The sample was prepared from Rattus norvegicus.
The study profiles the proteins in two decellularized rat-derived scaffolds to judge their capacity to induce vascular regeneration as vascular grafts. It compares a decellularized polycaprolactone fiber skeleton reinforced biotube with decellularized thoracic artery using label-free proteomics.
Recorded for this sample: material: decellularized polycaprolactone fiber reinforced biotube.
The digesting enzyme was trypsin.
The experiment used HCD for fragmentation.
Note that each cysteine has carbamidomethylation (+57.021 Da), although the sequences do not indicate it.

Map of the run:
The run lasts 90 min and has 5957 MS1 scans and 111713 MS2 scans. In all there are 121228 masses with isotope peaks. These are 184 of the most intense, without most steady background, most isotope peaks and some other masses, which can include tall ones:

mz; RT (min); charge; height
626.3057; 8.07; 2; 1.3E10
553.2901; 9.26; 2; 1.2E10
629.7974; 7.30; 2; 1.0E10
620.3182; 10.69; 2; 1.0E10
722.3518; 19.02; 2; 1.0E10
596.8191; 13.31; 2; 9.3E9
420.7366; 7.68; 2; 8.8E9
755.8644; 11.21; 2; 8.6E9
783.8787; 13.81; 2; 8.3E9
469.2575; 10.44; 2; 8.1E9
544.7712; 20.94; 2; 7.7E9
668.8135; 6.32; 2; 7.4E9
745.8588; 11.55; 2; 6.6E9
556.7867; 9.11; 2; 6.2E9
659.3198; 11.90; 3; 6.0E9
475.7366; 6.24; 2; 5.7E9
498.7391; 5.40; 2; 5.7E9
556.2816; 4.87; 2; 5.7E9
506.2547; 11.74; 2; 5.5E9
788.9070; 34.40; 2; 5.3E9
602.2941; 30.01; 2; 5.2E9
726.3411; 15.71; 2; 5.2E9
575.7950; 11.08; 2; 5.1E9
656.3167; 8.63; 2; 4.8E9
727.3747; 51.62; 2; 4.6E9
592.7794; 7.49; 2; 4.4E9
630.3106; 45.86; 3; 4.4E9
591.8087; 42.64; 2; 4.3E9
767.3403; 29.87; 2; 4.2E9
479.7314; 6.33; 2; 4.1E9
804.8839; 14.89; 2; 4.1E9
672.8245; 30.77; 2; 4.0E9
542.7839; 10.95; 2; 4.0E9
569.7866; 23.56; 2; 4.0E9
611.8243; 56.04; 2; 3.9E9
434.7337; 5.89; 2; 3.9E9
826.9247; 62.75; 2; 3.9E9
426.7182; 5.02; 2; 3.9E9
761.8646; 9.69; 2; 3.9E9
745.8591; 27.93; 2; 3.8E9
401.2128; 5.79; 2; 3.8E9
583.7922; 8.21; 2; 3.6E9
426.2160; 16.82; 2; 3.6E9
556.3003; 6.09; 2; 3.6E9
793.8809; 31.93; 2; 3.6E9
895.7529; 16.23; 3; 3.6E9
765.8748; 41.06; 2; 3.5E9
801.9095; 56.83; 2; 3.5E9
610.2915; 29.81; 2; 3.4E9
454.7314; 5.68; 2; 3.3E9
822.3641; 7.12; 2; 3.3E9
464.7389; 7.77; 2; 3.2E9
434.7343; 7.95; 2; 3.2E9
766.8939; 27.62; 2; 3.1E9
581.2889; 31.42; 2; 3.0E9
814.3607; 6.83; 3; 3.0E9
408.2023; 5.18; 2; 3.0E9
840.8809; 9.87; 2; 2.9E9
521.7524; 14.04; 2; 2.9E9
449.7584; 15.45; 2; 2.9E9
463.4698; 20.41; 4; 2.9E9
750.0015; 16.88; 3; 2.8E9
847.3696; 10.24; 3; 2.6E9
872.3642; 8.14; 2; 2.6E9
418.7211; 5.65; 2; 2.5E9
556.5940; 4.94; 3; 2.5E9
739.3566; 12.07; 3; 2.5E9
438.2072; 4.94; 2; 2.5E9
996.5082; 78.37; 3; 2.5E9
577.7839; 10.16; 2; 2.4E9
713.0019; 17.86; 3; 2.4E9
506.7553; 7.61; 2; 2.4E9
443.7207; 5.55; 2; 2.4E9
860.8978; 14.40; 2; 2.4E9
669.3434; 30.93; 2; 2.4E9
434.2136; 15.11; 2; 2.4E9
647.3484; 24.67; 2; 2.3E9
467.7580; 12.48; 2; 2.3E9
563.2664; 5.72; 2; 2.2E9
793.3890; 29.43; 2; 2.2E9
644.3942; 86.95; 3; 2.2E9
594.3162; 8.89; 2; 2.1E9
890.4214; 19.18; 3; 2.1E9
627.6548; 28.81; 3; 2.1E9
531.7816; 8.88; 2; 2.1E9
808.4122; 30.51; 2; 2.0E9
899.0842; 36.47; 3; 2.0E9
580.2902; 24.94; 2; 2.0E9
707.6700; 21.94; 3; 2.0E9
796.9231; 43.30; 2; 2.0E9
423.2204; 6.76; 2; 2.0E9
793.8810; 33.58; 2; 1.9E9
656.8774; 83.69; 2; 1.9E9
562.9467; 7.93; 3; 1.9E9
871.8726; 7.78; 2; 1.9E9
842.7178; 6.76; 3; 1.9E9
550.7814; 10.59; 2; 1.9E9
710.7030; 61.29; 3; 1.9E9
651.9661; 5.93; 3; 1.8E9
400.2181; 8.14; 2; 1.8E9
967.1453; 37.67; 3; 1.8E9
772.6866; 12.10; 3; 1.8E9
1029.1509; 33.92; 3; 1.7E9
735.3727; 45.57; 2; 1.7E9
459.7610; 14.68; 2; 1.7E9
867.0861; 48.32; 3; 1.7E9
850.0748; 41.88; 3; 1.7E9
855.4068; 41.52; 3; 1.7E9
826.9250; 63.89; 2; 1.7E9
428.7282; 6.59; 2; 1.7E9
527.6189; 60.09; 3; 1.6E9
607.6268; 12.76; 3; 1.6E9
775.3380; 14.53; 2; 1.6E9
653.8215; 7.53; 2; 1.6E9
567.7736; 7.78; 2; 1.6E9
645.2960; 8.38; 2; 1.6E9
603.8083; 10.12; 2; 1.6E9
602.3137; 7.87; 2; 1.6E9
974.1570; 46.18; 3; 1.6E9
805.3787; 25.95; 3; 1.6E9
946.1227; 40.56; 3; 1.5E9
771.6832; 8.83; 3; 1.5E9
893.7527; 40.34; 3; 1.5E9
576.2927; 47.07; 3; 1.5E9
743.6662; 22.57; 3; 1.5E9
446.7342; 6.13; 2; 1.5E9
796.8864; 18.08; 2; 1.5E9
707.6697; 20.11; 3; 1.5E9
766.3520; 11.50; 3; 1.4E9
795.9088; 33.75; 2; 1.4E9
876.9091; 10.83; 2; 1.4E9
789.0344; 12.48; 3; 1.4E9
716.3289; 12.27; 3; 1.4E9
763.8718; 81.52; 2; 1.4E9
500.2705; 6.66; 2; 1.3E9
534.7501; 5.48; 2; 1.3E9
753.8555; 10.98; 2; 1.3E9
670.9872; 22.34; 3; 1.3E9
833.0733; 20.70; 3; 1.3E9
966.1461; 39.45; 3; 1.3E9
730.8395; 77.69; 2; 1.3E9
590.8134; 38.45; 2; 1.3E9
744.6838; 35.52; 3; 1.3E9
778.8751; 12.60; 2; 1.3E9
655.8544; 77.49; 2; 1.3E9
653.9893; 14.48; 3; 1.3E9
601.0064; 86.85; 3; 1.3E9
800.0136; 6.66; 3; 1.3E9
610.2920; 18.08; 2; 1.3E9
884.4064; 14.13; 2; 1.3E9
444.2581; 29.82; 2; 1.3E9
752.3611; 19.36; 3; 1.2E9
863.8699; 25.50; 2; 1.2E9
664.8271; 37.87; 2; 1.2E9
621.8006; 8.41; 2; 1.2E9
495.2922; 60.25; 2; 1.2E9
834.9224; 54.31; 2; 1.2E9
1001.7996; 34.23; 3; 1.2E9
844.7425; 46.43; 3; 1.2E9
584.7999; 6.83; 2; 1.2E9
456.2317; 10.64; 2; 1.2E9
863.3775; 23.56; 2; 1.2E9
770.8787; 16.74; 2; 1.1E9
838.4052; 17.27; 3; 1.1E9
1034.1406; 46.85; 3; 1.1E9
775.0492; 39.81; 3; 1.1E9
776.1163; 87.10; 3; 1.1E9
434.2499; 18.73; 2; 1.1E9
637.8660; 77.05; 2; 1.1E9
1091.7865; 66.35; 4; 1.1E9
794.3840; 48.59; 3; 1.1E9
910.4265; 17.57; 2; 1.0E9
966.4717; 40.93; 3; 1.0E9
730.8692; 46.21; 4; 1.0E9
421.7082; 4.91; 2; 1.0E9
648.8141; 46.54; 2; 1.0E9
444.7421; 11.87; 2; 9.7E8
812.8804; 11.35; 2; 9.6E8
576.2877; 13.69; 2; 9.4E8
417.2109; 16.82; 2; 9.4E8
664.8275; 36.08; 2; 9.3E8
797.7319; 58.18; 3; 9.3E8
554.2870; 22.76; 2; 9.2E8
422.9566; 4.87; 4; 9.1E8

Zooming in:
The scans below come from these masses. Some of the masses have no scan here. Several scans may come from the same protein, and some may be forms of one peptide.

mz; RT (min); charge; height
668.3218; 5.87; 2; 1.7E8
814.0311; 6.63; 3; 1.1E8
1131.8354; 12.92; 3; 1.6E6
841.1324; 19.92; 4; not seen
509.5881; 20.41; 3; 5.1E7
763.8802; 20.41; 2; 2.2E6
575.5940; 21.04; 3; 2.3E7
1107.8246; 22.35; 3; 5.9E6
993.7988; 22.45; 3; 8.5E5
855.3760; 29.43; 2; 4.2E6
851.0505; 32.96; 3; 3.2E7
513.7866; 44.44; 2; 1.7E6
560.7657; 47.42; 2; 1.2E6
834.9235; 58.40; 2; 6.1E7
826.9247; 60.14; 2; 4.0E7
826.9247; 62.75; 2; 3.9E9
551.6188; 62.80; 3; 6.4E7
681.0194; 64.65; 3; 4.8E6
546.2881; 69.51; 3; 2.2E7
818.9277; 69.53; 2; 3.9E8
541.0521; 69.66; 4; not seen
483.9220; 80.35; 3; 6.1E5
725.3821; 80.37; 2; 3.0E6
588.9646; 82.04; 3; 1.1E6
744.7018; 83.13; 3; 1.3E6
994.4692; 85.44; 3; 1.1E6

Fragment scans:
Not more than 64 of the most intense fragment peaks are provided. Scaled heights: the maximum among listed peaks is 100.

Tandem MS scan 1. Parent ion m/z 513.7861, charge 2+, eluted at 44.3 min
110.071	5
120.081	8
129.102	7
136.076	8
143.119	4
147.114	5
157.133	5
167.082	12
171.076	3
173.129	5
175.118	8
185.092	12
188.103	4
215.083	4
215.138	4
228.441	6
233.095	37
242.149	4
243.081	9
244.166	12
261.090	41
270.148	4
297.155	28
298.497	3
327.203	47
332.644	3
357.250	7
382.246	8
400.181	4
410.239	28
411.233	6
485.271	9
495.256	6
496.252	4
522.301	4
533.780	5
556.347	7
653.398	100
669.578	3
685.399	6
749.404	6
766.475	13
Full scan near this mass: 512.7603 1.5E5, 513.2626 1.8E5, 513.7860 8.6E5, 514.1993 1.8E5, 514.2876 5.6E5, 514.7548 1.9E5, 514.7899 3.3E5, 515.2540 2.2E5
Top candidate: EMIPAQLPK
ID confidence: firm
From: 2-hydroxyacyl-CoA lyase 2 (Ilvbl, A6K931)
What each peak is: 147.114: y1 +K | 244.166: y2 +P | 357.250: y3 +L | 556.347: y5 +AQ | 653.398: y6 +P | 327.203: y6^2+ | 261.090: b2 +EM | 129.102: y1-H2O | 243.081: b2-H2O | 233.095: a2 | 242.149: int(QL) | 297.155: int(PAQ) | 410.239: int(IPAQ)

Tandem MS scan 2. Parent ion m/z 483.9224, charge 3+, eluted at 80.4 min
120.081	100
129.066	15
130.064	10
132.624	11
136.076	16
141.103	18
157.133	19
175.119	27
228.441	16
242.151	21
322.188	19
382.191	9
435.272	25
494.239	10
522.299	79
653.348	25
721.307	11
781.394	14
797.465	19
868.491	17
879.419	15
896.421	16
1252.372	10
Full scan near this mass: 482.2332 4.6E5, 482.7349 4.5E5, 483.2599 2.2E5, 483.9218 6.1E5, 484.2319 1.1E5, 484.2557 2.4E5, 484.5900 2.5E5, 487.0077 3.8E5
Top candidate: GALQAIDQMSLFR
ID confidence: firm
From: 2-hydroxyacyl-CoA lyase 2 (Ilvbl, A6K931)
What each peak is: 175.119: y1 +R | 322.188: y2 +F | 435.272: y3 +L | 522.299: y4 +S | 653.348: y5 +M | 781.394: y6 +Q | 896.421: y7 +D | 129.066: b2 +GA | 242.151: b3 +L | 879.419: y7-NH3 | 120.081: immonium F

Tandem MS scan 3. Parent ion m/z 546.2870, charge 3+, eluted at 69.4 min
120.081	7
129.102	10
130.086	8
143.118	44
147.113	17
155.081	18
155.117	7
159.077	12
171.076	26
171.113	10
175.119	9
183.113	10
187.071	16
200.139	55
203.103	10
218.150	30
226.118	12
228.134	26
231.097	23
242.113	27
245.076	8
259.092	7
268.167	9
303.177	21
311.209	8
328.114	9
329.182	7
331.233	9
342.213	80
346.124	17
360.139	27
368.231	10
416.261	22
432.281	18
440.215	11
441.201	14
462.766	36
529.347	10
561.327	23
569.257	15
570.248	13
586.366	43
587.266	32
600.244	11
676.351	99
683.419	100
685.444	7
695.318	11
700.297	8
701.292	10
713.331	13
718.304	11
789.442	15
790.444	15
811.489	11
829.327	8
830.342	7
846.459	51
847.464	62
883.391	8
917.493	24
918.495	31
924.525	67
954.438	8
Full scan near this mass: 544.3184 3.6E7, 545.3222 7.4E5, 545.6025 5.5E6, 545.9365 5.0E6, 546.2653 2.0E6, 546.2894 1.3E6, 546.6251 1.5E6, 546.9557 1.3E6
Top candidate: GEMGPAGIP(+15.99)GAPGLLGAR
ID confidence: firm
From: Collagen alpha-1(III) chain (Col3a1, P13941)
What each peak is: 175.119: y1 +R | 303.177: y3 +GA | 416.261: y4 +L | 529.347: y5 +L | 586.366: y6 +G | 683.419: y7 +P | 342.213: y7^2+ | 924.525: y10 +P(+15.99)GA | 462.766: y10^2+ | 187.071: b2 +GE | 600.244: b7 | 713.331: b8 +I | 883.391: b10 +P(+15.99)G | 954.438: b11 +A | 695.318: b8-H2O | 159.077: a2 | 226.118: int(GPA) | 242.113: int(P(+15.99)GA) | 268.167: int(PGL)
Likely interfering peptide: NLTEEMAGLDETIAK (3+, m/z 545.60): 147.113: y1 | 218.150: y2 | 228.134: b2 | 329.182: b3 | 331.233: y3 | 432.281: y4 | 561.327: y5 | 587.266: b5 | 676.351: y6 | 718.304: b6 | 846.459: y8 | 917.493: y9

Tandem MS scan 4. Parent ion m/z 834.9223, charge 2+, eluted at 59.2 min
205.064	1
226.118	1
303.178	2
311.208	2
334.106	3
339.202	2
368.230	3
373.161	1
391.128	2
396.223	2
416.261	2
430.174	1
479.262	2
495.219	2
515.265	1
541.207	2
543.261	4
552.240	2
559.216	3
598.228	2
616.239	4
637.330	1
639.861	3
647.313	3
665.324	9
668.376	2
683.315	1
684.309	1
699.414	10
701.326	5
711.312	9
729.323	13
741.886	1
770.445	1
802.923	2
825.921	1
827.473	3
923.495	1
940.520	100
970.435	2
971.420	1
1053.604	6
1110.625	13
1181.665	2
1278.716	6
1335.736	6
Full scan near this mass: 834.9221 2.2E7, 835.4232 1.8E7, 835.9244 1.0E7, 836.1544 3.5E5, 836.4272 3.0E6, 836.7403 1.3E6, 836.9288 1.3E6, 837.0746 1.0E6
Top candidate: GEM(+15.99)GPAGIP(+15.99)GAP(+15.99)GLLGAR
ID confidence: fair
From: Collagen alpha-1(III) chain (Col3a1, P13941), if the peptide is right
What each peak is: 303.178: y3 +GAR | 416.261: y4 +L | 699.414: y7 +P(+15.99)GL | 770.445: y8 +A | 827.473: y9 +G | 940.520: y10 +P(+15.99) | 1053.604: y11 +I | 1110.625: y12 +G | 1181.665: y13 +A | 1278.716: y14 +P | 639.861: y14^2+ | 1335.736: y15 +G | 668.376: y15^2+ | 741.886: y16^2+ +M(+15.99) | 334.106: b3 +GEM(+15.99) | 391.128: b4 +G | 559.216: b6 +PA | 616.239: b7 +G | 729.323: b8 +I | 970.435: b11 +P(+15.99)GA | 923.495: y10-NH3 | 495.219: b6-CH4SO | 541.207: b6-H2O | 552.240: b7-CH4SO | 598.228: b7-H2O | 665.324: b8-CH4SO | 711.312: b8-H2O | 701.326: a8 | 802.923: precursor-CH4SO^2+ | 825.921: precursor-H2O^2+ | 205.064: int(M(+15.99)G) | 226.118: int(GPA) | 339.202: int(PAGI)

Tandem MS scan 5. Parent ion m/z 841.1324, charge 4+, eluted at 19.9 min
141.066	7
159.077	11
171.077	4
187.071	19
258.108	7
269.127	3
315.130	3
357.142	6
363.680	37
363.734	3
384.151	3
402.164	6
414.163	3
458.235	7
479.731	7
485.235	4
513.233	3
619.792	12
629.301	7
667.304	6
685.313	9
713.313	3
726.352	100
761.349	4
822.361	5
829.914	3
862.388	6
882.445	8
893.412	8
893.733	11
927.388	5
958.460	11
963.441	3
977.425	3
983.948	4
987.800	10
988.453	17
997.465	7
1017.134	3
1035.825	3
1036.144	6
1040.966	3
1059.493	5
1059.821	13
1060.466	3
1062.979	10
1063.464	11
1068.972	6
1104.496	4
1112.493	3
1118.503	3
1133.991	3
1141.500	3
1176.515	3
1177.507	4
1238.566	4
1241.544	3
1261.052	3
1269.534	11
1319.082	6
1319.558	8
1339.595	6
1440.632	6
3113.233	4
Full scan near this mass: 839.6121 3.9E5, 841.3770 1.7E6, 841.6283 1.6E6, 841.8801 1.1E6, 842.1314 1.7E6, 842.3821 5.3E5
Top candidate: GEAGSP(+15.99)GIP(+15.99)GPKGEDGKDGSP(+15.99)GEP(+15.99)GANGVPGNPGER
ID confidence: speculative
From: Collagen alpha-1(III) chain (Col3a1, P13941), if the peptide is right
What each peak is: 458.235: y4 | 629.301: y6 +GN | 726.352: y7 +P | 363.680: y7^2+ | 882.445: y9 +GV | 1141.500: y24^2+ | 187.071: b2 +GE | 258.108: b3 +A | 315.130: b4 +G | 402.164: b5 +S | 685.313: b8 +P(+15.99)GI | 1062.979: b23^2+ | 384.151: b5-H2O | 667.304: b8-H2O | 159.077: a2 | 171.077: int(P(+15.99)G) | 357.142: int(GEP(+15.99)G)

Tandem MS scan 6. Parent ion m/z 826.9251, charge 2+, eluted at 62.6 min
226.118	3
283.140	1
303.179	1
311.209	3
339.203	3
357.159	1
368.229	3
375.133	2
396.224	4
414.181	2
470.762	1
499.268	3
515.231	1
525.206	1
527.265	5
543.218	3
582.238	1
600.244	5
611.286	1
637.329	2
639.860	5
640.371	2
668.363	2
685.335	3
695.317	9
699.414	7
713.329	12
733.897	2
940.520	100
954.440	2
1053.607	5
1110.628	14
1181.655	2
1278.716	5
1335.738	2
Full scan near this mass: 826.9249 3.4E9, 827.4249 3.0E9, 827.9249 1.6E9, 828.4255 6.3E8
Against scan 3, the neutral mass is about 16.00 Da heavier. Shared peaks include scan 3's b7, b8, b11 and y3. Shifted by that mass, divided by the ion's charge: scan 3's y7 to 699.414, y10 to 940.520, y10^2+ to 470.762.
Top candidate: GEMGPAGIP(+15.99)GAP(+15.99)GLLGAR
ID confidence: fair
From: Collagen alpha-1(III) chain (Col3a1, P13941), if the peptide is right
What each peak is: 303.179: y3 +GAR | 699.414: y7 | 940.520: y10 +P(+15.99)GA | 470.762: y10^2+ | 1053.607: y11 +I | 1110.628: y12 +G | 1181.655: y13 +A | 1278.716: y14 +P | 639.860: y14^2+ | 1335.738: y15 +G | 668.363: y15^2+ | 733.897: y16^2+ +M | 375.133: b4 | 543.218: b6 +PA | 600.244: b7 +G | 713.329: b8 +I | 954.440: b11 +P(+15.99)GA | 525.206: b6-H2O | 582.238: b7-H2O | 695.317: b8-H2O | 515.231: a6 | 685.335: a8 | 226.118: int(GPA) | 283.140: int(GPAG) | 339.203: int(PAGI) | 357.159: int(MGPA)

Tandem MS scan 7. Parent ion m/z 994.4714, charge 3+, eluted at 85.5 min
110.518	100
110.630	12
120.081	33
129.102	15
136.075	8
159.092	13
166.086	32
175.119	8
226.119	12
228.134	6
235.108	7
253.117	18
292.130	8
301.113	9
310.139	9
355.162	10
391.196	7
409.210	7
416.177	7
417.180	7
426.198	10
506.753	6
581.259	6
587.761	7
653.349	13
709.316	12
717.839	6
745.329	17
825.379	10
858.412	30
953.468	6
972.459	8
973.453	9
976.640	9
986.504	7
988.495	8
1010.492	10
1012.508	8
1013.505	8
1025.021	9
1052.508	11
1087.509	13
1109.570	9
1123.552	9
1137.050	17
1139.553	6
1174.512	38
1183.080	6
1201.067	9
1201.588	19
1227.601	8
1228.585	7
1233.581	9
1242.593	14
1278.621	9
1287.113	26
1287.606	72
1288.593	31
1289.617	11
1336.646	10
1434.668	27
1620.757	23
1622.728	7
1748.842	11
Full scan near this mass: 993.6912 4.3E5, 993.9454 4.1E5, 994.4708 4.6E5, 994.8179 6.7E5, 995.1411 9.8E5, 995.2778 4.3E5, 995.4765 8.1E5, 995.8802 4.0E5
Top candidate: NRDDMLLNSDIFWKPQEAVQGDVGSF
ID confidence: firm
From: 2-hydroxyacyl-CoA lyase 2 (Ilvbl, A6K931)
What each peak is: 166.086: y1 +F | 253.117: y2 +S | 310.139: y3 +G | 409.210: y4 +V | 581.259: y6 +GD | 709.316: y7 +Q | 1233.581: y12 | 745.329: b6 | 858.412: b7 +L | 972.459: b8 +N | 1174.512: b10 +SD | 587.761: b10^2+ | 1287.606: b11 +I | 1434.668: b12 +F | 717.839: b12^2+ | 1620.757: b13 +W | 1748.842: b14 +K | 1087.509: b18^2+ | 1137.050: b19^2+ +V | 1201.067: b20^2+ +Q | 1287.113: b22^2+ +GD | 1336.646: b23^2+ +V | 235.108: y2-H2O | 292.130: y3-H2O | 391.196: y4-H2O | 953.468: y17-NH3^2+ | 1289.617: y23-H2O^2+ | 226.119: int(PQ) | 228.134: int(LN) | 301.113: int(QGD) | 355.162: int(PQE) | 426.198: int(PQEA) | 120.081: immonium F | 159.092: immonium W

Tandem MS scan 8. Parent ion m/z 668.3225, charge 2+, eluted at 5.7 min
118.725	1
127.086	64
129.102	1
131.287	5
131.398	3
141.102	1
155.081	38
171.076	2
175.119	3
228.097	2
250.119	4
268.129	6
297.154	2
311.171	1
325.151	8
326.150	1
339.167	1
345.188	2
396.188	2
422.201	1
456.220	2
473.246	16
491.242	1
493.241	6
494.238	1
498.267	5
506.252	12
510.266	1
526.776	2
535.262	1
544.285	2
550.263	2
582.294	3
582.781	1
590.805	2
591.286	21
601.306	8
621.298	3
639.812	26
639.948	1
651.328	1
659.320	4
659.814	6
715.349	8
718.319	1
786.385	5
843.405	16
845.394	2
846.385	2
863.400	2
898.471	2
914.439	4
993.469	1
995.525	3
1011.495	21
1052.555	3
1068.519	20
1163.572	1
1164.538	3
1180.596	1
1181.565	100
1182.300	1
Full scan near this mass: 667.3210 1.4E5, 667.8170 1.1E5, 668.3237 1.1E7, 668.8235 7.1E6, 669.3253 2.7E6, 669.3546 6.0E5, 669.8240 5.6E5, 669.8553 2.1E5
Top candidate: GPP(+15.99)GPAGANGAP(+15.99)GQR
ID confidence: fair
From: Collagen alpha-1(III) chain (Col3a1, P13941), if the peptide is right
What each peak is: 175.119: y1 +R | 473.246: y4 +P(+15.99)GQ | 544.285: y5 +A | 601.306: y6 +G | 715.349: y7 +N | 786.385: y8 +A | 843.405: y9 +G | 914.439: y10 +A | 1011.495: y11 +P | 506.252: y11^2+ | 1068.519: y12 +G | 1181.565: y13 +P(+15.99) | 591.286: y13^2+ | 639.812: y14^2+ +P | 155.081: b2 +GP | 268.129: b3 +P(+15.99) | 325.151: b4 +G | 422.201: b5 +P | 493.241: b6 +A | 550.263: b7 +G | 621.298: b8 +A | 863.400: b11 +NGA | 456.220: y4-NH3 | 1164.538: y13-NH3 | 250.119: b3-H2O | 718.319: b9-NH3 | 845.394: b11-H2O | 127.086: a2 | 297.154: a4 | 659.320: precursor-H2O^2+ | 659.814: precursor-NH3^2+ | 171.076: int(P(+15.99)G) | 339.167: int(P(+15.99)GPA) | 396.188: int(P(+15.99)GPAG)

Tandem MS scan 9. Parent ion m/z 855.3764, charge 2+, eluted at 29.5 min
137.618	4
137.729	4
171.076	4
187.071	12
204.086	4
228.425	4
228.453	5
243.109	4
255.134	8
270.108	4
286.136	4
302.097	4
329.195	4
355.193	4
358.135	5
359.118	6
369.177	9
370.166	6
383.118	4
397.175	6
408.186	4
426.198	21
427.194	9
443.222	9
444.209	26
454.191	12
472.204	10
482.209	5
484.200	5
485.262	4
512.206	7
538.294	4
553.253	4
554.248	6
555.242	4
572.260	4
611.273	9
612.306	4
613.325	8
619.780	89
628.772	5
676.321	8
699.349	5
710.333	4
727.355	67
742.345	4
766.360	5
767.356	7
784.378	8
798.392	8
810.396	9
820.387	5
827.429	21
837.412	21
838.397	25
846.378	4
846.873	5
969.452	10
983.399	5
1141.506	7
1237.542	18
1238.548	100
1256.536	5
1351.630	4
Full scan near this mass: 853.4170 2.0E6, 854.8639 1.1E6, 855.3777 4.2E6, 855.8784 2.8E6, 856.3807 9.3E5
Top candidate: GEN(+0.98)GLPGDNGAP(+15.99)GPMGPR
ID confidence: fair
Other possibilities: GEN(+0.98)GLPGDNGAPGPM(+15.99)GPR, speculative; GEN(+0.98)GLPGDNGAPGP(+15.99)MGPR, speculative
From: Collagen alpha-1(III) chain (Col3a1, P13941)
What each peak is under the best match: 329.195: y3 +GPR | 727.355: y7 | 798.392: y8 +A | 969.452: y10 +NG | 1141.506: y12 +GD | 1238.548: y13 +P | 619.780: y13^2+ | 1351.630: y14 +L | 676.321: y14^2+ | 187.071: b2 +GE | 302.097: b3 +N(+0.98) | 359.118: b4 +G | 472.204: b5 +L | 983.399: b11 | 710.333: y7-NH3 | 838.397: y9-NH3 | 611.273: y13-NH3^2+ | 454.191: b5-H2O | 444.209: a5 | 846.378: precursor-H2O^2+ | 846.873: precursor-NH3^2+ | 171.076: int(P(+15.99)G) | 243.109: int(NGA) | 270.108: int(PGD) | 286.136: int(N(+0.98)GL) | 358.135: int(DNGA) | 512.206: int(PGDNGA)

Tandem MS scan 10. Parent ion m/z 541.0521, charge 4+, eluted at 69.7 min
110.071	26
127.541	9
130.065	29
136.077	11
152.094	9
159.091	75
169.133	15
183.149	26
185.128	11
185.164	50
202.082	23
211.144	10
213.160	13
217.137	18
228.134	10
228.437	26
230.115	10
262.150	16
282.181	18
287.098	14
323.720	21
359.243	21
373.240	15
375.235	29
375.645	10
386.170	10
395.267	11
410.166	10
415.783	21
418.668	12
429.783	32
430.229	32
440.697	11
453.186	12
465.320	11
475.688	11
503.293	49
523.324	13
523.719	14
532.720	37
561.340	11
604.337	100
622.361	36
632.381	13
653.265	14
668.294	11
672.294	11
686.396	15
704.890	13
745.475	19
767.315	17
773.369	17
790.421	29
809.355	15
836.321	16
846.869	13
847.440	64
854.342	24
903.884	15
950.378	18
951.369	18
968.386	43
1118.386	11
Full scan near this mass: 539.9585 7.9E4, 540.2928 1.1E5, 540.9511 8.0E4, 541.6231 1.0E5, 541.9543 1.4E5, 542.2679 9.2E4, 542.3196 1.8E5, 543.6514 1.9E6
Top candidate: HKVPVIALVGNDAGWTQISR
ID confidence: firm
From: 2-hydroxyacyl-CoA lyase 2 (Ilvbl, A6K931)
What each peak is: 262.150: y2 +SR | 375.235: y3 +I | 503.293: y4 +Q | 604.337: y5 +T | 790.421: y6 +W | 847.440: y7 +G | 561.340: b5 | 745.475: b7 +IA | 373.240: b7^2+ | 429.783: b8^2+ +L | 622.361: b12^2+ | 686.396: b14^2+ +AG | 287.098: int(GND) | 386.170: int(VGND) | 430.229: int(TQIS) | 110.071: immonium H | 159.091: immonium W

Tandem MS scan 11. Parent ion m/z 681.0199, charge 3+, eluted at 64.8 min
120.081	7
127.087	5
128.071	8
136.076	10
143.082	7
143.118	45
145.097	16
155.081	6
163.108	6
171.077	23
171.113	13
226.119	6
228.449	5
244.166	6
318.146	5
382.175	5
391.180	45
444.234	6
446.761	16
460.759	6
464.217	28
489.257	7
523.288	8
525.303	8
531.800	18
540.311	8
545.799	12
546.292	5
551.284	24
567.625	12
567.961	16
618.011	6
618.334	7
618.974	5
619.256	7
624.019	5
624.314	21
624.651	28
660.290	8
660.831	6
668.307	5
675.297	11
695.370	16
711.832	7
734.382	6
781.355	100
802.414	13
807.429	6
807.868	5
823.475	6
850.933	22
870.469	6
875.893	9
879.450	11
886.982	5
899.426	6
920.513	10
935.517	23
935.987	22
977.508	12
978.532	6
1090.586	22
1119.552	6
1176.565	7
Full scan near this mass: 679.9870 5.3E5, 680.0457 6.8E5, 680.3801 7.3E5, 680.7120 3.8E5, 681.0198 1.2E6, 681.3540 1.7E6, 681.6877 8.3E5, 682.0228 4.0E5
Top candidate: GLP(+15.99)GPP(+15.99)GIKGP(+15.99)AGIP(+15.99)GFP(+15.99)GM(+15.99)K
ID confidence: tentative
Other possibilities: GLP(+15.99)GP(+15.99)P(+15.99)GIKGPAGIP(+15.99)GFP(+15.99)GM(+15.99)K, speculative
From: Collagen alpha-1(III) chain (Col3a1, P13941), if the peptide is right
What each peak is under the best match: 464.217: y4 | 668.307: y6 +GF | 781.355: y7 +P(+15.99) | 391.180: y7^2+ | 660.831: y13^2+ | 802.414: y16^2+ +P(+15.99)GI | 850.933: y17^2+ +P | 879.450: y18^2+ +G | 935.987: y19^2+ +P(+15.99) | 624.314: y19^3+ | 171.113: b2 +GL | 551.284: b6 | 1090.586: b12 | 545.799: b12^2+ | 143.118: a2 | 523.288: a6 | 127.087: int(GP-CO) | 143.082: int(P(+15.99)G-CO) | 155.081: int(GP) | 171.077: int(P(+15.99)G) | 318.146: int(P(+15.99)GF) | 120.081: immonium F | 624.651: y19^3+ isotope

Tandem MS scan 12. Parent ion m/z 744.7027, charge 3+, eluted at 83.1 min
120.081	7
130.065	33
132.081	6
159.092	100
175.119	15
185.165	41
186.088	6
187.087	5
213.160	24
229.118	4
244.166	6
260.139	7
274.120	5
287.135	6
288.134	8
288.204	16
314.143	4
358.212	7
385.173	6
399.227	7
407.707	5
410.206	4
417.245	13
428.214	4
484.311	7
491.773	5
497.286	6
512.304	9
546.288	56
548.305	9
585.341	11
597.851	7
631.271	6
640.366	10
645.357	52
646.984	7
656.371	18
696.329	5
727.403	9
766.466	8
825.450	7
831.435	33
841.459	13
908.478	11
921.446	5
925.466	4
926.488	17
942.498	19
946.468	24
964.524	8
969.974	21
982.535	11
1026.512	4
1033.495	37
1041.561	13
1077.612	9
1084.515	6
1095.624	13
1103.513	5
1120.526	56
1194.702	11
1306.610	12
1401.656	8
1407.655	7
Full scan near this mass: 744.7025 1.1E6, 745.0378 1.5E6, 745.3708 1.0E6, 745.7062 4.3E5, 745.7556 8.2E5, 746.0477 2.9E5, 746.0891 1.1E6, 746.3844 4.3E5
Top candidate: LVEGLQGQTWSSDWVEELR
ID confidence: firm
From: 2-hydroxyacyl-CoA lyase 2 (Ilvbl, A6K931)
What each peak is: 175.119: y1 +R | 288.204: y2 +L | 417.245: y3 +E | 546.288: y4 +E | 645.357: y5 +V | 831.435: y6 +W | 946.468: y7 +D | 1033.495: y8 +S | 1120.526: y9 +S | 1306.610: y10 +W | 1407.655: y11 +T | 213.160: b2 +LV | 399.227: b4 +EG | 512.304: b5 +L | 640.366: b6 +Q | 825.450: b8 +GQ | 926.488: b9 +T | 1401.656: b13 | 407.707: y6-NH3^2+ | 908.478: b9-H2O | 185.165: a2 | 484.311: a5 | 186.088: int(QG) | 229.118: int(VE) | 260.139: int(TW-CO) | 274.120: int(WS) | 287.135: int(GQT) | 288.134: int(TW) | 314.143: int(QGQ) | 428.214: int(EGLQ) | 159.092: immonium W

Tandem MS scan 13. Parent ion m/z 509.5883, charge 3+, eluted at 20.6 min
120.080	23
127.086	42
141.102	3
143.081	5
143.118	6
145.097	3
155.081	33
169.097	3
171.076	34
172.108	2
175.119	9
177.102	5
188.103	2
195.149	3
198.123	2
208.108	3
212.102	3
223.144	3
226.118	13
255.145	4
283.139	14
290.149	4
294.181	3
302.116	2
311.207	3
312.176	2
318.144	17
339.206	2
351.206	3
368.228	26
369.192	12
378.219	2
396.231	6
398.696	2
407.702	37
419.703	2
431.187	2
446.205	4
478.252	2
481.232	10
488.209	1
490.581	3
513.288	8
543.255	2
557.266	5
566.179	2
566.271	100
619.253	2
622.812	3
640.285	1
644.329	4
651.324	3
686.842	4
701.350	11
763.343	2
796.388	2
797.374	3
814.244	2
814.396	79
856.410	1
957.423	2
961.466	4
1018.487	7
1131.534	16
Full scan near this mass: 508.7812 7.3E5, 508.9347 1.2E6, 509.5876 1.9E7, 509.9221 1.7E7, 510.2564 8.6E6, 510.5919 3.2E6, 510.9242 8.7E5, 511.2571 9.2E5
Top candidate: GPAGIP(+15.99)GFP(+15.99)GM(+15.99)KGHR
ID confidence: good
From: Collagen alpha-1(III) chain (Col3a1, P13941)
What each peak is: 175.119: y1 +R | 312.176: y2 +H | 644.329: y5 +M(+15.99)KG | 701.350: y6 +G | 814.396: y7 +P(+15.99) | 407.702: y7^2+ | 961.466: y8 +F | 481.232: y8^2+ | 1018.487: y9 +G | 1131.534: y10 +P(+15.99) | 566.271: y10^2+ | 622.812: y11^2+ +I | 651.324: y12^2+ +G | 686.842: y13^2+ +A | 490.581: y14^3+ +P | 155.081: b2 +GP | 226.118: b3 +A | 283.139: b4 +G | 797.374: y7-NH3 | 208.108: b3-H2O | 127.086: a2 | 198.123: a3 | 255.145: a4 | 141.102: int(PA-CO) | 143.081: int(P(+15.99)G-CO) | 169.097: int(PA) | 171.076: int(P(+15.99)G) | 318.144: int(P(+15.99)GF) | 446.205: int(P(+15.99)GM(+15.99)K) | 488.209: int(P(+15.99)GFP(+15.99)G) | 640.285: int(P(+15.99)GM(+15.99)KGH) | 120.080: immonium F

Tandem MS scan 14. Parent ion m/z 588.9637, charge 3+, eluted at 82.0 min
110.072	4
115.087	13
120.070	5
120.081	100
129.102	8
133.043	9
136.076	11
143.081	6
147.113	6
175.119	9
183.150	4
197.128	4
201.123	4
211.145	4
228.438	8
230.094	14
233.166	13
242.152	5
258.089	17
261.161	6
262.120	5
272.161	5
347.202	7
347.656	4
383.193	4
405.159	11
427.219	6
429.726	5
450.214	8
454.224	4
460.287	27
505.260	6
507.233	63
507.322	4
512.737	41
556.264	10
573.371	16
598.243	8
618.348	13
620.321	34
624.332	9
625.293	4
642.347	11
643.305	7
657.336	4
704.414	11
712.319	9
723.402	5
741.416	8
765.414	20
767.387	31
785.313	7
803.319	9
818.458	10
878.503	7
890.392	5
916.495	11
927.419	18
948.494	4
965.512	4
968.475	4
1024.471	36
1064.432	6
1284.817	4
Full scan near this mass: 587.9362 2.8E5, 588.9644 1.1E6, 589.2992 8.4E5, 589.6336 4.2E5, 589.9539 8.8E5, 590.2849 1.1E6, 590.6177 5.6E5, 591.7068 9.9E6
Top candidate: AAVETLGVPCFLGGMSR
ID confidence: firm
From: 2-hydroxyacyl-CoA lyase 2 (Ilvbl, A6K931)
What each peak is: 175.119: y1 +R | 450.214: y4 +GMS | 507.233: y5 +G | 620.321: y6 +L | 767.387: y7 +F | 927.419: y8 +C | 1024.471: y9 +P | 512.737: y9^2+ | 143.081: b2 +AA | 242.152: b3 +V | 642.347: b7 | 741.416: b8 +V | 624.332: b7-H2O | 723.402: b8-H2O | 115.087: a2 | 197.128: int(VP) | 230.094: int(PC-CO) | 233.166: int(FL-CO) | 258.089: int(PC) | 261.161: int(FL) | 272.161: int(TLG) | 405.159: int(PCF) | 120.081: immonium F | 133.043: immonium C(cam)

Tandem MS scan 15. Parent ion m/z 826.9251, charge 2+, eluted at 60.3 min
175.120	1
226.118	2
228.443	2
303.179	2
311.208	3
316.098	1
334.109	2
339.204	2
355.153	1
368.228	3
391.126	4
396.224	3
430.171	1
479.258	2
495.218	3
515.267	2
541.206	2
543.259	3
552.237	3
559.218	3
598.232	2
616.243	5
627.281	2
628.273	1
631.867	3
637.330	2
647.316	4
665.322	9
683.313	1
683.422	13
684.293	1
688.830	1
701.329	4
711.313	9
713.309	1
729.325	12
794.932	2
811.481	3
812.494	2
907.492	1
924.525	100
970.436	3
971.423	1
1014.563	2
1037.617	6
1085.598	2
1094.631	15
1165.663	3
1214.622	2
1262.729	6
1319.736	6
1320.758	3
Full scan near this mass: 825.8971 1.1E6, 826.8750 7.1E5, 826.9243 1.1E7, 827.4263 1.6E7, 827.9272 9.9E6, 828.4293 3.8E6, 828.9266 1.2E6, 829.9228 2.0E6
Relative to scan 3, this peptide measures about 16.00 Da heavier. The peaks in common include that scan's y1, y3, y7 and y10. Moved by the same mass: scan 3's b7 to 616.243, b8 to 729.325, b11 to 970.436.
Top candidate: GEM(+15.99)GPAGIP(+15.99)GAPGLLGAR
ID confidence: good
From: Collagen alpha-1(III) chain (Col3a1, P13941)
What each peak is: 175.120: y1 +R | 303.179: y3 +GA | 683.422: y7 | 811.481: y9 +GA | 924.525: y10 +P(+15.99) | 1037.617: y11 +I | 1094.631: y12 +G | 1165.663: y13 +A | 1262.729: y14 +P | 631.867: y14^2+ | 1319.736: y15 +G | 334.109: b3 +GEM(+15.99) | 391.126: b4 +G | 559.218: b6 +PA | 616.243: b7 +G | 729.325: b8 +I | 970.436: b11 +P(+15.99)GA | 907.492: y10-NH3 | 316.098: b3-H2O | 495.218: b6-CH4SO | 541.206: b6-H2O | 598.232: b7-H2O | 711.313: b8-H2O | 701.329: a8 | 794.932: precursor-CH4SO^2+ | 226.118: int(GPA) | 339.204: int(PAGI)

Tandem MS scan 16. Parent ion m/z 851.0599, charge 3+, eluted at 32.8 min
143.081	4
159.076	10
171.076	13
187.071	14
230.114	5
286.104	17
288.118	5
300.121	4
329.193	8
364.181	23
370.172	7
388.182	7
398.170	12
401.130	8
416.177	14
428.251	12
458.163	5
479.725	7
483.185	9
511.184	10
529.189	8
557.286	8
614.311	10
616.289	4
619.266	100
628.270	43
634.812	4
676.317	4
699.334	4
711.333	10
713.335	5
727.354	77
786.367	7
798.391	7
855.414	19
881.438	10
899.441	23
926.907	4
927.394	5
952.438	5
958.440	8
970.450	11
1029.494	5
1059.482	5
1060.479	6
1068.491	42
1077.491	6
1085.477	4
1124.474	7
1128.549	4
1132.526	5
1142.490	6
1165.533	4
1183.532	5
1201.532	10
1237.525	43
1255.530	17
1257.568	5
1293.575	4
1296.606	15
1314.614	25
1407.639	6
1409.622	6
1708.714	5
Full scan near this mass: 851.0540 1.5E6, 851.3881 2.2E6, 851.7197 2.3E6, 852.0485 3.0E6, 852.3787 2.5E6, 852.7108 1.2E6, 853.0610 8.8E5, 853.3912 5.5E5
Top candidate: none found

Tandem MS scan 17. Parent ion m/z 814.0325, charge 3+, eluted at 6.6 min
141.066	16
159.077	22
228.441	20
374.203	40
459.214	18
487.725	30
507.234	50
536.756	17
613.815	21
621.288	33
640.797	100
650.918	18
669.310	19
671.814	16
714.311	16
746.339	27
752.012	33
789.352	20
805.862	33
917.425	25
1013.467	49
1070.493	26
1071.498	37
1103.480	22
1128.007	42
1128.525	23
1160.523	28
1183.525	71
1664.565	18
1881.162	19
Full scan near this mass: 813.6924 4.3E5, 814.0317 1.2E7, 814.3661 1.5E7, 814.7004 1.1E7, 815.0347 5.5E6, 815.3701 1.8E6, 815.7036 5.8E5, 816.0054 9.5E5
Top candidate: GEP(+15.99)GPQGHAGAQGPP(+15.99)GPP(+15.99)GNNGSP(+15.99)GGK
ID confidence: speculative
From: Collagen alpha-1(III) chain (Col3a1, P13941), if the peptide is right
What each peak is: 374.203: y4 | 746.339: y8 | 1013.467: y11 +PP(+15.99)G | 507.234: y11^2+ | 1070.493: y12 +G | 1183.525: y13 +P(+15.99) | 640.797: y14^2+ +P | 669.310: y15^2+ +G | 752.012: y25^3+ | 1103.480: b12 | 1160.523: b13 +G | 714.311: b16^2+ +PP(+15.99)G | 159.077: a2

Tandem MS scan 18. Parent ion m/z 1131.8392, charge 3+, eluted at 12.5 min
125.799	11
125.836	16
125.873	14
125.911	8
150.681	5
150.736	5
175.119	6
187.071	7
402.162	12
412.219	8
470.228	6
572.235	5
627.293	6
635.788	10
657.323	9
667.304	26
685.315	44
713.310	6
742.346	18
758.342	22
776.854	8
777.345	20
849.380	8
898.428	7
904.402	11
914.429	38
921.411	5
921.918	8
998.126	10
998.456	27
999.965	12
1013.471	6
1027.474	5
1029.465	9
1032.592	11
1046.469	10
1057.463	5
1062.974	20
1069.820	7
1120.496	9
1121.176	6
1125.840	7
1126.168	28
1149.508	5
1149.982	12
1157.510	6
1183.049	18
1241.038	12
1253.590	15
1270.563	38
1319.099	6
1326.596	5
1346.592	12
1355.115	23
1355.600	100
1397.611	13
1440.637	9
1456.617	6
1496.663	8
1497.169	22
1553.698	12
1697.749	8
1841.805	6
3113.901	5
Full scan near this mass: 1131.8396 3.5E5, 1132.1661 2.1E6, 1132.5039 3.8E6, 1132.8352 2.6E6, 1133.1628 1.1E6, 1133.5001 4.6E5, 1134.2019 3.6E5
Top candidate: GEAGSP(+15.99)GIP(+15.99)GP(+15.99)KGEDGKDGSP(+15.99)GEPGANGVP(+15.99)GNP(+15.99)GER
ID confidence: speculative
Other possibilities: GEAGSP(+15.99)GIP(+15.99)GP(+15.99)KGEDGKDGSP(+15.99)GEP(+15.99)GANGVP(+15.99)GNPGER, speculative; GEAGSP(+15.99)GIP(+15.99)GP(+15.99)KGEDGKDGSP(+15.99)GEP(+15.99)GANGVPGNP(+15.99)GER, speculative
From: Collagen alpha-1(III) chain (Col3a1, P13941), if the peptide is right
What each peak is under the best match: 175.119: y1 +R | 758.342: y7 | 914.429: y9 +GV | 1253.590: y13 | 627.293: y13^2+ | 776.854: y16^2+ +P(+15.99)GE | 1149.508: y24^2+ | 1355.115: y28^2+ | 1496.663: y31^2+ +P(+15.99)GI | 1069.820: y34^3+ +AGS | 187.071: b2 +GE | 402.162: b5 +AGS | 572.235: b7 +P(+15.99)G | 685.315: b8 +I | 1397.611: b15 | 1697.749: b18 +GKD | 849.380: b18^2+ | 1841.805: b20 +GS | 921.411: b20^2+ | 1346.592: y28-NH3^2+ | 667.304: b8-H2O | 657.323: a8 | 1125.840: precursor-H2O^3+ | 1126.168: precursor-NH3^3+ | 412.219: int(P(+15.99)GP(+15.99)K) | 921.918: b20^2+ isotope | 1497.169: y31^2+ isotope

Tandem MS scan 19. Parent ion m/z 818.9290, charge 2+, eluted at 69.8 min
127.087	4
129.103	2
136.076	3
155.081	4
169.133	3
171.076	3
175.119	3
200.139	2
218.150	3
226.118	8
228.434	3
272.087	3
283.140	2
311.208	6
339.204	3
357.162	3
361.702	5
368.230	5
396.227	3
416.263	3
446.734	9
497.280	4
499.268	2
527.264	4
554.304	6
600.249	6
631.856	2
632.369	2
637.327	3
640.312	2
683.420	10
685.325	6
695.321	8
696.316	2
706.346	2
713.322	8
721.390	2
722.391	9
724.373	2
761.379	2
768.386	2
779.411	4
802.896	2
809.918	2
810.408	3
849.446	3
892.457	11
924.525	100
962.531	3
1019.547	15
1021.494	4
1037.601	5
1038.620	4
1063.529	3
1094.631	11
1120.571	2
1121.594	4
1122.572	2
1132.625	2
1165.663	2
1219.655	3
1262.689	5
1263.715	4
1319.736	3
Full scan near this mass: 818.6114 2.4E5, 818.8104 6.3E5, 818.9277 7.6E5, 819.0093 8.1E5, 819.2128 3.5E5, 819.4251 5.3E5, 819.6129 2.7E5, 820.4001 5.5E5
Same neutral mass as scan 3, at another charge and at about the same time. The peaks in common include scan 3's b7, b8, y1, y4, y7 and y10.
Top candidate: GEMGPAGIP(+15.99)GAPGLLGAR
ID confidence: fair
From: Collagen alpha-1(III) chain (Col3a1, P13941), if the peptide is right
What each peak is: 175.119: y1 +R | 416.263: y4 +LGA | 683.420: y7 +PGL | 924.525: y10 +P(+15.99)GA | 1037.601: y11 +I | 1094.631: y12 +G | 1165.663: y13 +A | 631.856: y14^2+ +P | 1319.736: y15 +G | 600.249: b7 | 713.322: b8 +I | 695.321: b8-H2O | 809.918: precursor-H2O^2+ | 810.408: precursor-NH3^2+ | 127.087: int(GP-CO) | 155.081: int(GP) | 171.076: int(P(+15.99)G) | 226.118: int(GPA) | 283.140: int(GPAG) | 339.204: int(PAGI)

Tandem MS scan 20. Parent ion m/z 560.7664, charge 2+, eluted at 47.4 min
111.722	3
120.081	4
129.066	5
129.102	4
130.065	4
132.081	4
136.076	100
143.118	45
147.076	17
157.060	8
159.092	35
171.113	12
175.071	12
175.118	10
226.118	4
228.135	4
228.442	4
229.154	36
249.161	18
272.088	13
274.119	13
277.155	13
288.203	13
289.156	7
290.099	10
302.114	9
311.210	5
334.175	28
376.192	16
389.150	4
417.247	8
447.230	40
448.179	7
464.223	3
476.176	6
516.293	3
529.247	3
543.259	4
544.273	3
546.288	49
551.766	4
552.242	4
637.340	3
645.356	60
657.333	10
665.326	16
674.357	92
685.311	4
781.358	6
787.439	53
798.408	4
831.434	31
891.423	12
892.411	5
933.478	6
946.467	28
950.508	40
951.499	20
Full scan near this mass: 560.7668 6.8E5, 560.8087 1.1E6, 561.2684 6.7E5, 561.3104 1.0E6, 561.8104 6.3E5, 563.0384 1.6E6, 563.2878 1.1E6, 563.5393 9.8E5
Relative to scan 12, the neutral mass is about 1111.57 Da lighter. Recurring here: scan 12's y1, y2, y3, y4, y5, y6 and y7.
Top candidate: SSDWVEELR
ID confidence: firm
From: 2-hydroxyacyl-CoA lyase 2 (Ilvbl, A6K931)
What each peak is: 175.118: y1 +R | 288.203: y2 +L | 417.247: y3 +E | 546.288: y4 +E | 645.356: y5 +V | 831.434: y6 +W | 946.467: y7 +D | 175.071: b2 +SS | 290.099: b3 +D | 476.176: b4 +W | 157.060: b2-H2O | 272.088: b3-H2O | 147.076: a2 | 448.179: a4 | 551.766: precursor-H2O^2+ | 159.092: immonium W

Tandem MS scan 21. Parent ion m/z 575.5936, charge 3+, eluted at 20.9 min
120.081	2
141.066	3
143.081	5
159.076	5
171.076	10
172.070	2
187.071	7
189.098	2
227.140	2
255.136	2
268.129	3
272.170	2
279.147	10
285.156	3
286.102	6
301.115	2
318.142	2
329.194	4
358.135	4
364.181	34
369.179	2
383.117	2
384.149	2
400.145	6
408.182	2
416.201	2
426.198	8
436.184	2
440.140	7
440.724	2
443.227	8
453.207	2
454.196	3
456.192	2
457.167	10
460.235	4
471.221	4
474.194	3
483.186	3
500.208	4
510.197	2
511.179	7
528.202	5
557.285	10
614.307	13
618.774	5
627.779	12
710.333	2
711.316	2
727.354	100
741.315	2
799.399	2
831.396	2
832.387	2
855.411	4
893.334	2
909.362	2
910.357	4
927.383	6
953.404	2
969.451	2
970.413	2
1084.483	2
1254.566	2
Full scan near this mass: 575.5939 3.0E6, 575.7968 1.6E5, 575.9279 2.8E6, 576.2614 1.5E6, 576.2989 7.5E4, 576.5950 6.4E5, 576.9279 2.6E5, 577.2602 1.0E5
Top candidate: GENGLP(+15.99)GDNGAP(+15.99)GPMGPR
ID confidence: fair
From: Collagen alpha-1(III) chain (Col3a1, P13941), if the peptide is right
What each peak is: 272.170: y2 +PR | 329.194: y3 +G | 460.235: y4 +M | 557.285: y5 +P | 279.147: y5^2+ | 614.307: y6 +G | 727.354: y7 +P(+15.99) | 364.181: y7^2+ | 855.411: y9 +GA | 969.451: y10 +N | 1084.483: y11 +D | 1254.566: y13 +P(+15.99)G | 627.779: y13^2+ | 187.071: b2 +GE | 301.115: b3 +N | 358.135: b4 +G | 471.221: b5 +L | 927.383: b10 | 710.333: y7-NH3 | 618.774: y13-H2O^2+ | 453.207: b5-H2O | 454.196: b5-NH3 | 909.362: b10-H2O | 910.357: b10-NH3 | 159.076: a2 | 443.227: a5 | 143.081: int(P(+15.99)G-CO) | 171.076: int(P(+15.99)G) | 172.070: int(NG) | 227.140: int(LP(+15.99)) | 268.129: int(P(+15.99)GP) | 285.156: int(NGL) | 286.102: int(P(+15.99)GD) | 400.145: int(P(+15.99)GDN) | 456.192: int(P(+15.99)GPMG) | 457.167: int(P(+15.99)GDNG) | 528.202: int(P(+15.99)GDNGA)

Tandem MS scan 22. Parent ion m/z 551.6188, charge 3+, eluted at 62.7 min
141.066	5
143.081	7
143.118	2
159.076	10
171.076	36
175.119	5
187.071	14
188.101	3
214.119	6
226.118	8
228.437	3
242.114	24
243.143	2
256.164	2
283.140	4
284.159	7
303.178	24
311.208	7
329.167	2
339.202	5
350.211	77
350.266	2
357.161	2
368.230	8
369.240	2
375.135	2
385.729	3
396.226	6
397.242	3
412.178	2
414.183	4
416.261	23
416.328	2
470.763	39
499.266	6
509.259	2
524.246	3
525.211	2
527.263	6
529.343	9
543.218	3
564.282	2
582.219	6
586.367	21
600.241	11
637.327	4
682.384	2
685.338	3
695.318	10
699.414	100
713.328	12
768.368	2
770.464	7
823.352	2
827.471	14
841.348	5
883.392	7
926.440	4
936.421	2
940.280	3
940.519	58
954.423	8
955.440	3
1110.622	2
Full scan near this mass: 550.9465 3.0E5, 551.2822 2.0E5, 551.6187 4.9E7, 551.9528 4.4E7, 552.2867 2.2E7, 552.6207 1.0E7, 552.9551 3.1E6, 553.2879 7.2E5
Against scan 3, this peptide measures about 16.00 Da heavier. Recurring here: that scan's b7, b8, b10, y1, y3, y4, y5 and y6. Moved by the same mass, divided by the ion's charge: scan 3's y7 to 699.414, y7^2+ to 350.211, y10 to 940.519, y10^2+ to 470.763.
Top candidate: GEMGPAGIP(+15.99)GAP(+15.99)GLLGAR
ID confidence: good
From: Collagen alpha-1(III) chain (Col3a1, P13941)
What each peak is: 175.119: y1 +R | 303.178: y3 +GA | 416.261: y4 +L | 529.343: y5 +L | 586.367: y6 +G | 699.414: y7 +P(+15.99) | 350.211: y7^2+ | 385.729: y8^2+ +A | 827.471: y9 +G | 940.519: y10 +P(+15.99) | 470.763: y10^2+ | 1110.622: y12 +GI | 187.071: b2 +GE | 375.135: b4 +MG | 543.218: b6 +PA | 600.241: b7 +G | 713.328: b8 +I | 883.392: b10 +P(+15.99)G | 682.384: y7-NH3 | 525.211: b6-H2O | 695.318: b8-H2O | 936.421: b11-H2O | 159.076: a2 | 685.338: a8 | 143.081: int(P(+15.99)G-CO) | 171.076: int(P(+15.99)G) | 226.118: int(GPA) | 242.114: int(P(+15.99)GA) | 283.140: int(GPAG) | 284.159: int(GIP(+15.99)) | 339.202: int(PAGI) | 357.161: int(MGPA) | 397.242: int(P(+15.99)GLL)

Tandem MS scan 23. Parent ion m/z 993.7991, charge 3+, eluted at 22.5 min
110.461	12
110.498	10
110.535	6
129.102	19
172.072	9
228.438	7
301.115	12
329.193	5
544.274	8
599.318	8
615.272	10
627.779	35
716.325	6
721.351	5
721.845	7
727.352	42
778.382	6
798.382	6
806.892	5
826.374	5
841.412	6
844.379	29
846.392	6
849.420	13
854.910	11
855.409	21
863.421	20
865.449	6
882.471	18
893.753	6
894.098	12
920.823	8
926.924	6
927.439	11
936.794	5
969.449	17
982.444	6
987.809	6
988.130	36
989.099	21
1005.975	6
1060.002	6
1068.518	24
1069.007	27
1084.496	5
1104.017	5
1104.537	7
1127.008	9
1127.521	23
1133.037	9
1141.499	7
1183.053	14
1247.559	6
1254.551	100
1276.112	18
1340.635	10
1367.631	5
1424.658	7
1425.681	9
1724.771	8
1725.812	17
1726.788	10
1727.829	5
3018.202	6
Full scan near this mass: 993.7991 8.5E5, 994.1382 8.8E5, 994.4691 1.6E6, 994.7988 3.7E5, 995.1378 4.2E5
Top candidate: NGEKGETGAP(+15.99)GLKGENGLP(+15.99)GDNGAP(+15.99)GPMGPR
ID confidence: tentative
Other possibilities: NGEKGETGAP(+15.99)GLKGENGLP(+15.99)GDNGAPGPM(+15.99)GPR, speculative
From: Collagen alpha-1(III) chain (Col3a1, P13941), if the peptide is right
What each peak is under the best match: 329.193: y3 +GPR | 727.352: y7 | 798.382: y8 +A | 855.409: y9 +G | 969.449: y10 +N | 1084.496: y11 +D | 1141.499: y12 +G | 1254.551: y13 +P(+15.99) | 627.779: y13^2+ | 1367.631: y14 +L | 1424.658: y15 +G | 1724.771: y18 +GEN | 926.924: y19^2+ +K | 1068.518: y22^2+ +P(+15.99)GL | 1104.017: y23^2+ +A | 1183.053: y25^2+ +TG | 1276.112: y27^2+ +GE | 172.072: b2 +NG | 301.115: b3 +E | 615.272: b6 +KGE | 716.325: b7 +T | 844.379: b9 +GA | 1127.521: b12 +P(+15.99)GL | 721.351: b15^2+ +KGE | 778.382: b16^2+ +N | 806.892: b17^2+ +G | 1725.812: b18 +L | 863.421: b18^2+ | 1005.975: b21^2+ +P(+15.99)GD | 1127.008: b24^2+ +NGA | 1060.002: y22-NH3^2+ | 826.374: b9-H2O | 854.910: b18-NH3^2+ | 987.809: precursor-H2O^3+ | 988.130: precursor-NH3^3+

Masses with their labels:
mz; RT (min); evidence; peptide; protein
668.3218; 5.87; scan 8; GPP(+15.99)GPAGANGAP(+15.99)GQR (uncertain); Col3a1, if the peptide is right
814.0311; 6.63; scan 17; GEP(+15.99)GPQGHAGAQGPP(+15.99)GPP(+15.99)GNNGSP(+15.99)GGK (only a guess); Col3a1, if the peptide is right
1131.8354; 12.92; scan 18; GEAGSP(+15.99)GIP(+15.99)GP(+15.99)KGEDGKDGSP(+15.99)GEPGANGVP(+15.99)GNP(+15.99)GER (only a guess); Col3a1, if the peptide is right
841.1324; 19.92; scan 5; GEAGSP(+15.99)GIP(+15.99)GPKGEDGKDGSP(+15.99)GEP(+15.99)GANGVPGNPGER (only a guess); Col3a1, if the peptide is right
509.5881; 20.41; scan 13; GPAGIP(+15.99)GFP(+15.99)GM(+15.99)KGHR; Col3a1
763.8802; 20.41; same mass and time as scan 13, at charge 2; GPAGIP(+15.99)GFP(+15.99)GM(+15.99)KGHR; Col3a1
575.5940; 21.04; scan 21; GENGLP(+15.99)GDNGAP(+15.99)GPMGPR (uncertain); Col3a1, if the peptide is right
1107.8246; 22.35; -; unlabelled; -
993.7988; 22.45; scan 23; NGEKGETGAP(+15.99)GLKGENGLP(+15.99)GDNGAP(+15.99)GPMGPR (uncertain); Col3a1, if the peptide is right
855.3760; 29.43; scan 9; GEN(+0.98)GLPGDNGAP(+15.99)GPMGPR (site uncertain); Col3a1
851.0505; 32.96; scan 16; unlabelled; -
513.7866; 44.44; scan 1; EMIPAQLPK; Ilvbl
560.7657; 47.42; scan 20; SSDWVEELR; Ilvbl
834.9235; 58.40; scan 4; GEM(+15.99)GPAGIP(+15.99)GAP(+15.99)GLLGAR (uncertain); Col3a1, if the peptide is right
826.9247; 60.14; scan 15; GEM(+15.99)GPAGIP(+15.99)GAPGLLGAR; Col3a1
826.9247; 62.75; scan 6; GEMGPAGIP(+15.99)GAP(+15.99)GLLGAR (uncertain); Col3a1, if the peptide is right
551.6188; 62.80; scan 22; GEMGPAGIP(+15.99)GAP(+15.99)GLLGAR; Col3a1
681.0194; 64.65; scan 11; GLP(+15.99)GPP(+15.99)GIKGP(+15.99)AGIP(+15.99)GFP(+15.99)GM(+15.99)K (uncertain); Col3a1, if the peptide is right
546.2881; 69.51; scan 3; GEMGPAGIP(+15.99)GAPGLLGAR; Col3a1
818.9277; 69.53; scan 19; GEMGPAGIP(+15.99)GAPGLLGAR (uncertain); Col3a1, if the peptide is right
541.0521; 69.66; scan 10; HKVPVIALVGNDAGWTQISR; Ilvbl
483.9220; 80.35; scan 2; GALQAIDQMSLFR; Ilvbl
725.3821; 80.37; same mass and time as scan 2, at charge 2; GALQAIDQMSLFR; Ilvbl
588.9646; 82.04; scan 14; AAVETLGVPCFLGGMSR; Ilvbl
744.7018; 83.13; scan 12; LVEGLQGQTWSSDWVEELR; Ilvbl
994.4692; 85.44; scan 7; NRDDMLLNSDIFWKPQEAVQGDVGSF; Ilvbl

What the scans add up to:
- Scans 1, 2, 7, 10, 12, 14 and 20: 7 peptides of 2-hydroxyacyl-CoA lyase 2 (Ilvbl, A6K931). These scans cover residues 198-210, 262-270, 346-362, 416-441, 445-463 and 577-596 of its 672 residues.
- Scans 3, 9, 13, 15 and 22: 3 peptides of Collagen alpha-1(III) chain (Col3a1, P13941). These scans cover residues 251-265, 284-301 and 395-412 of its 1463 residues. Scans 4, 5, 6, 8, 11, 17, 18, 19, 21 and 23 may belong here too.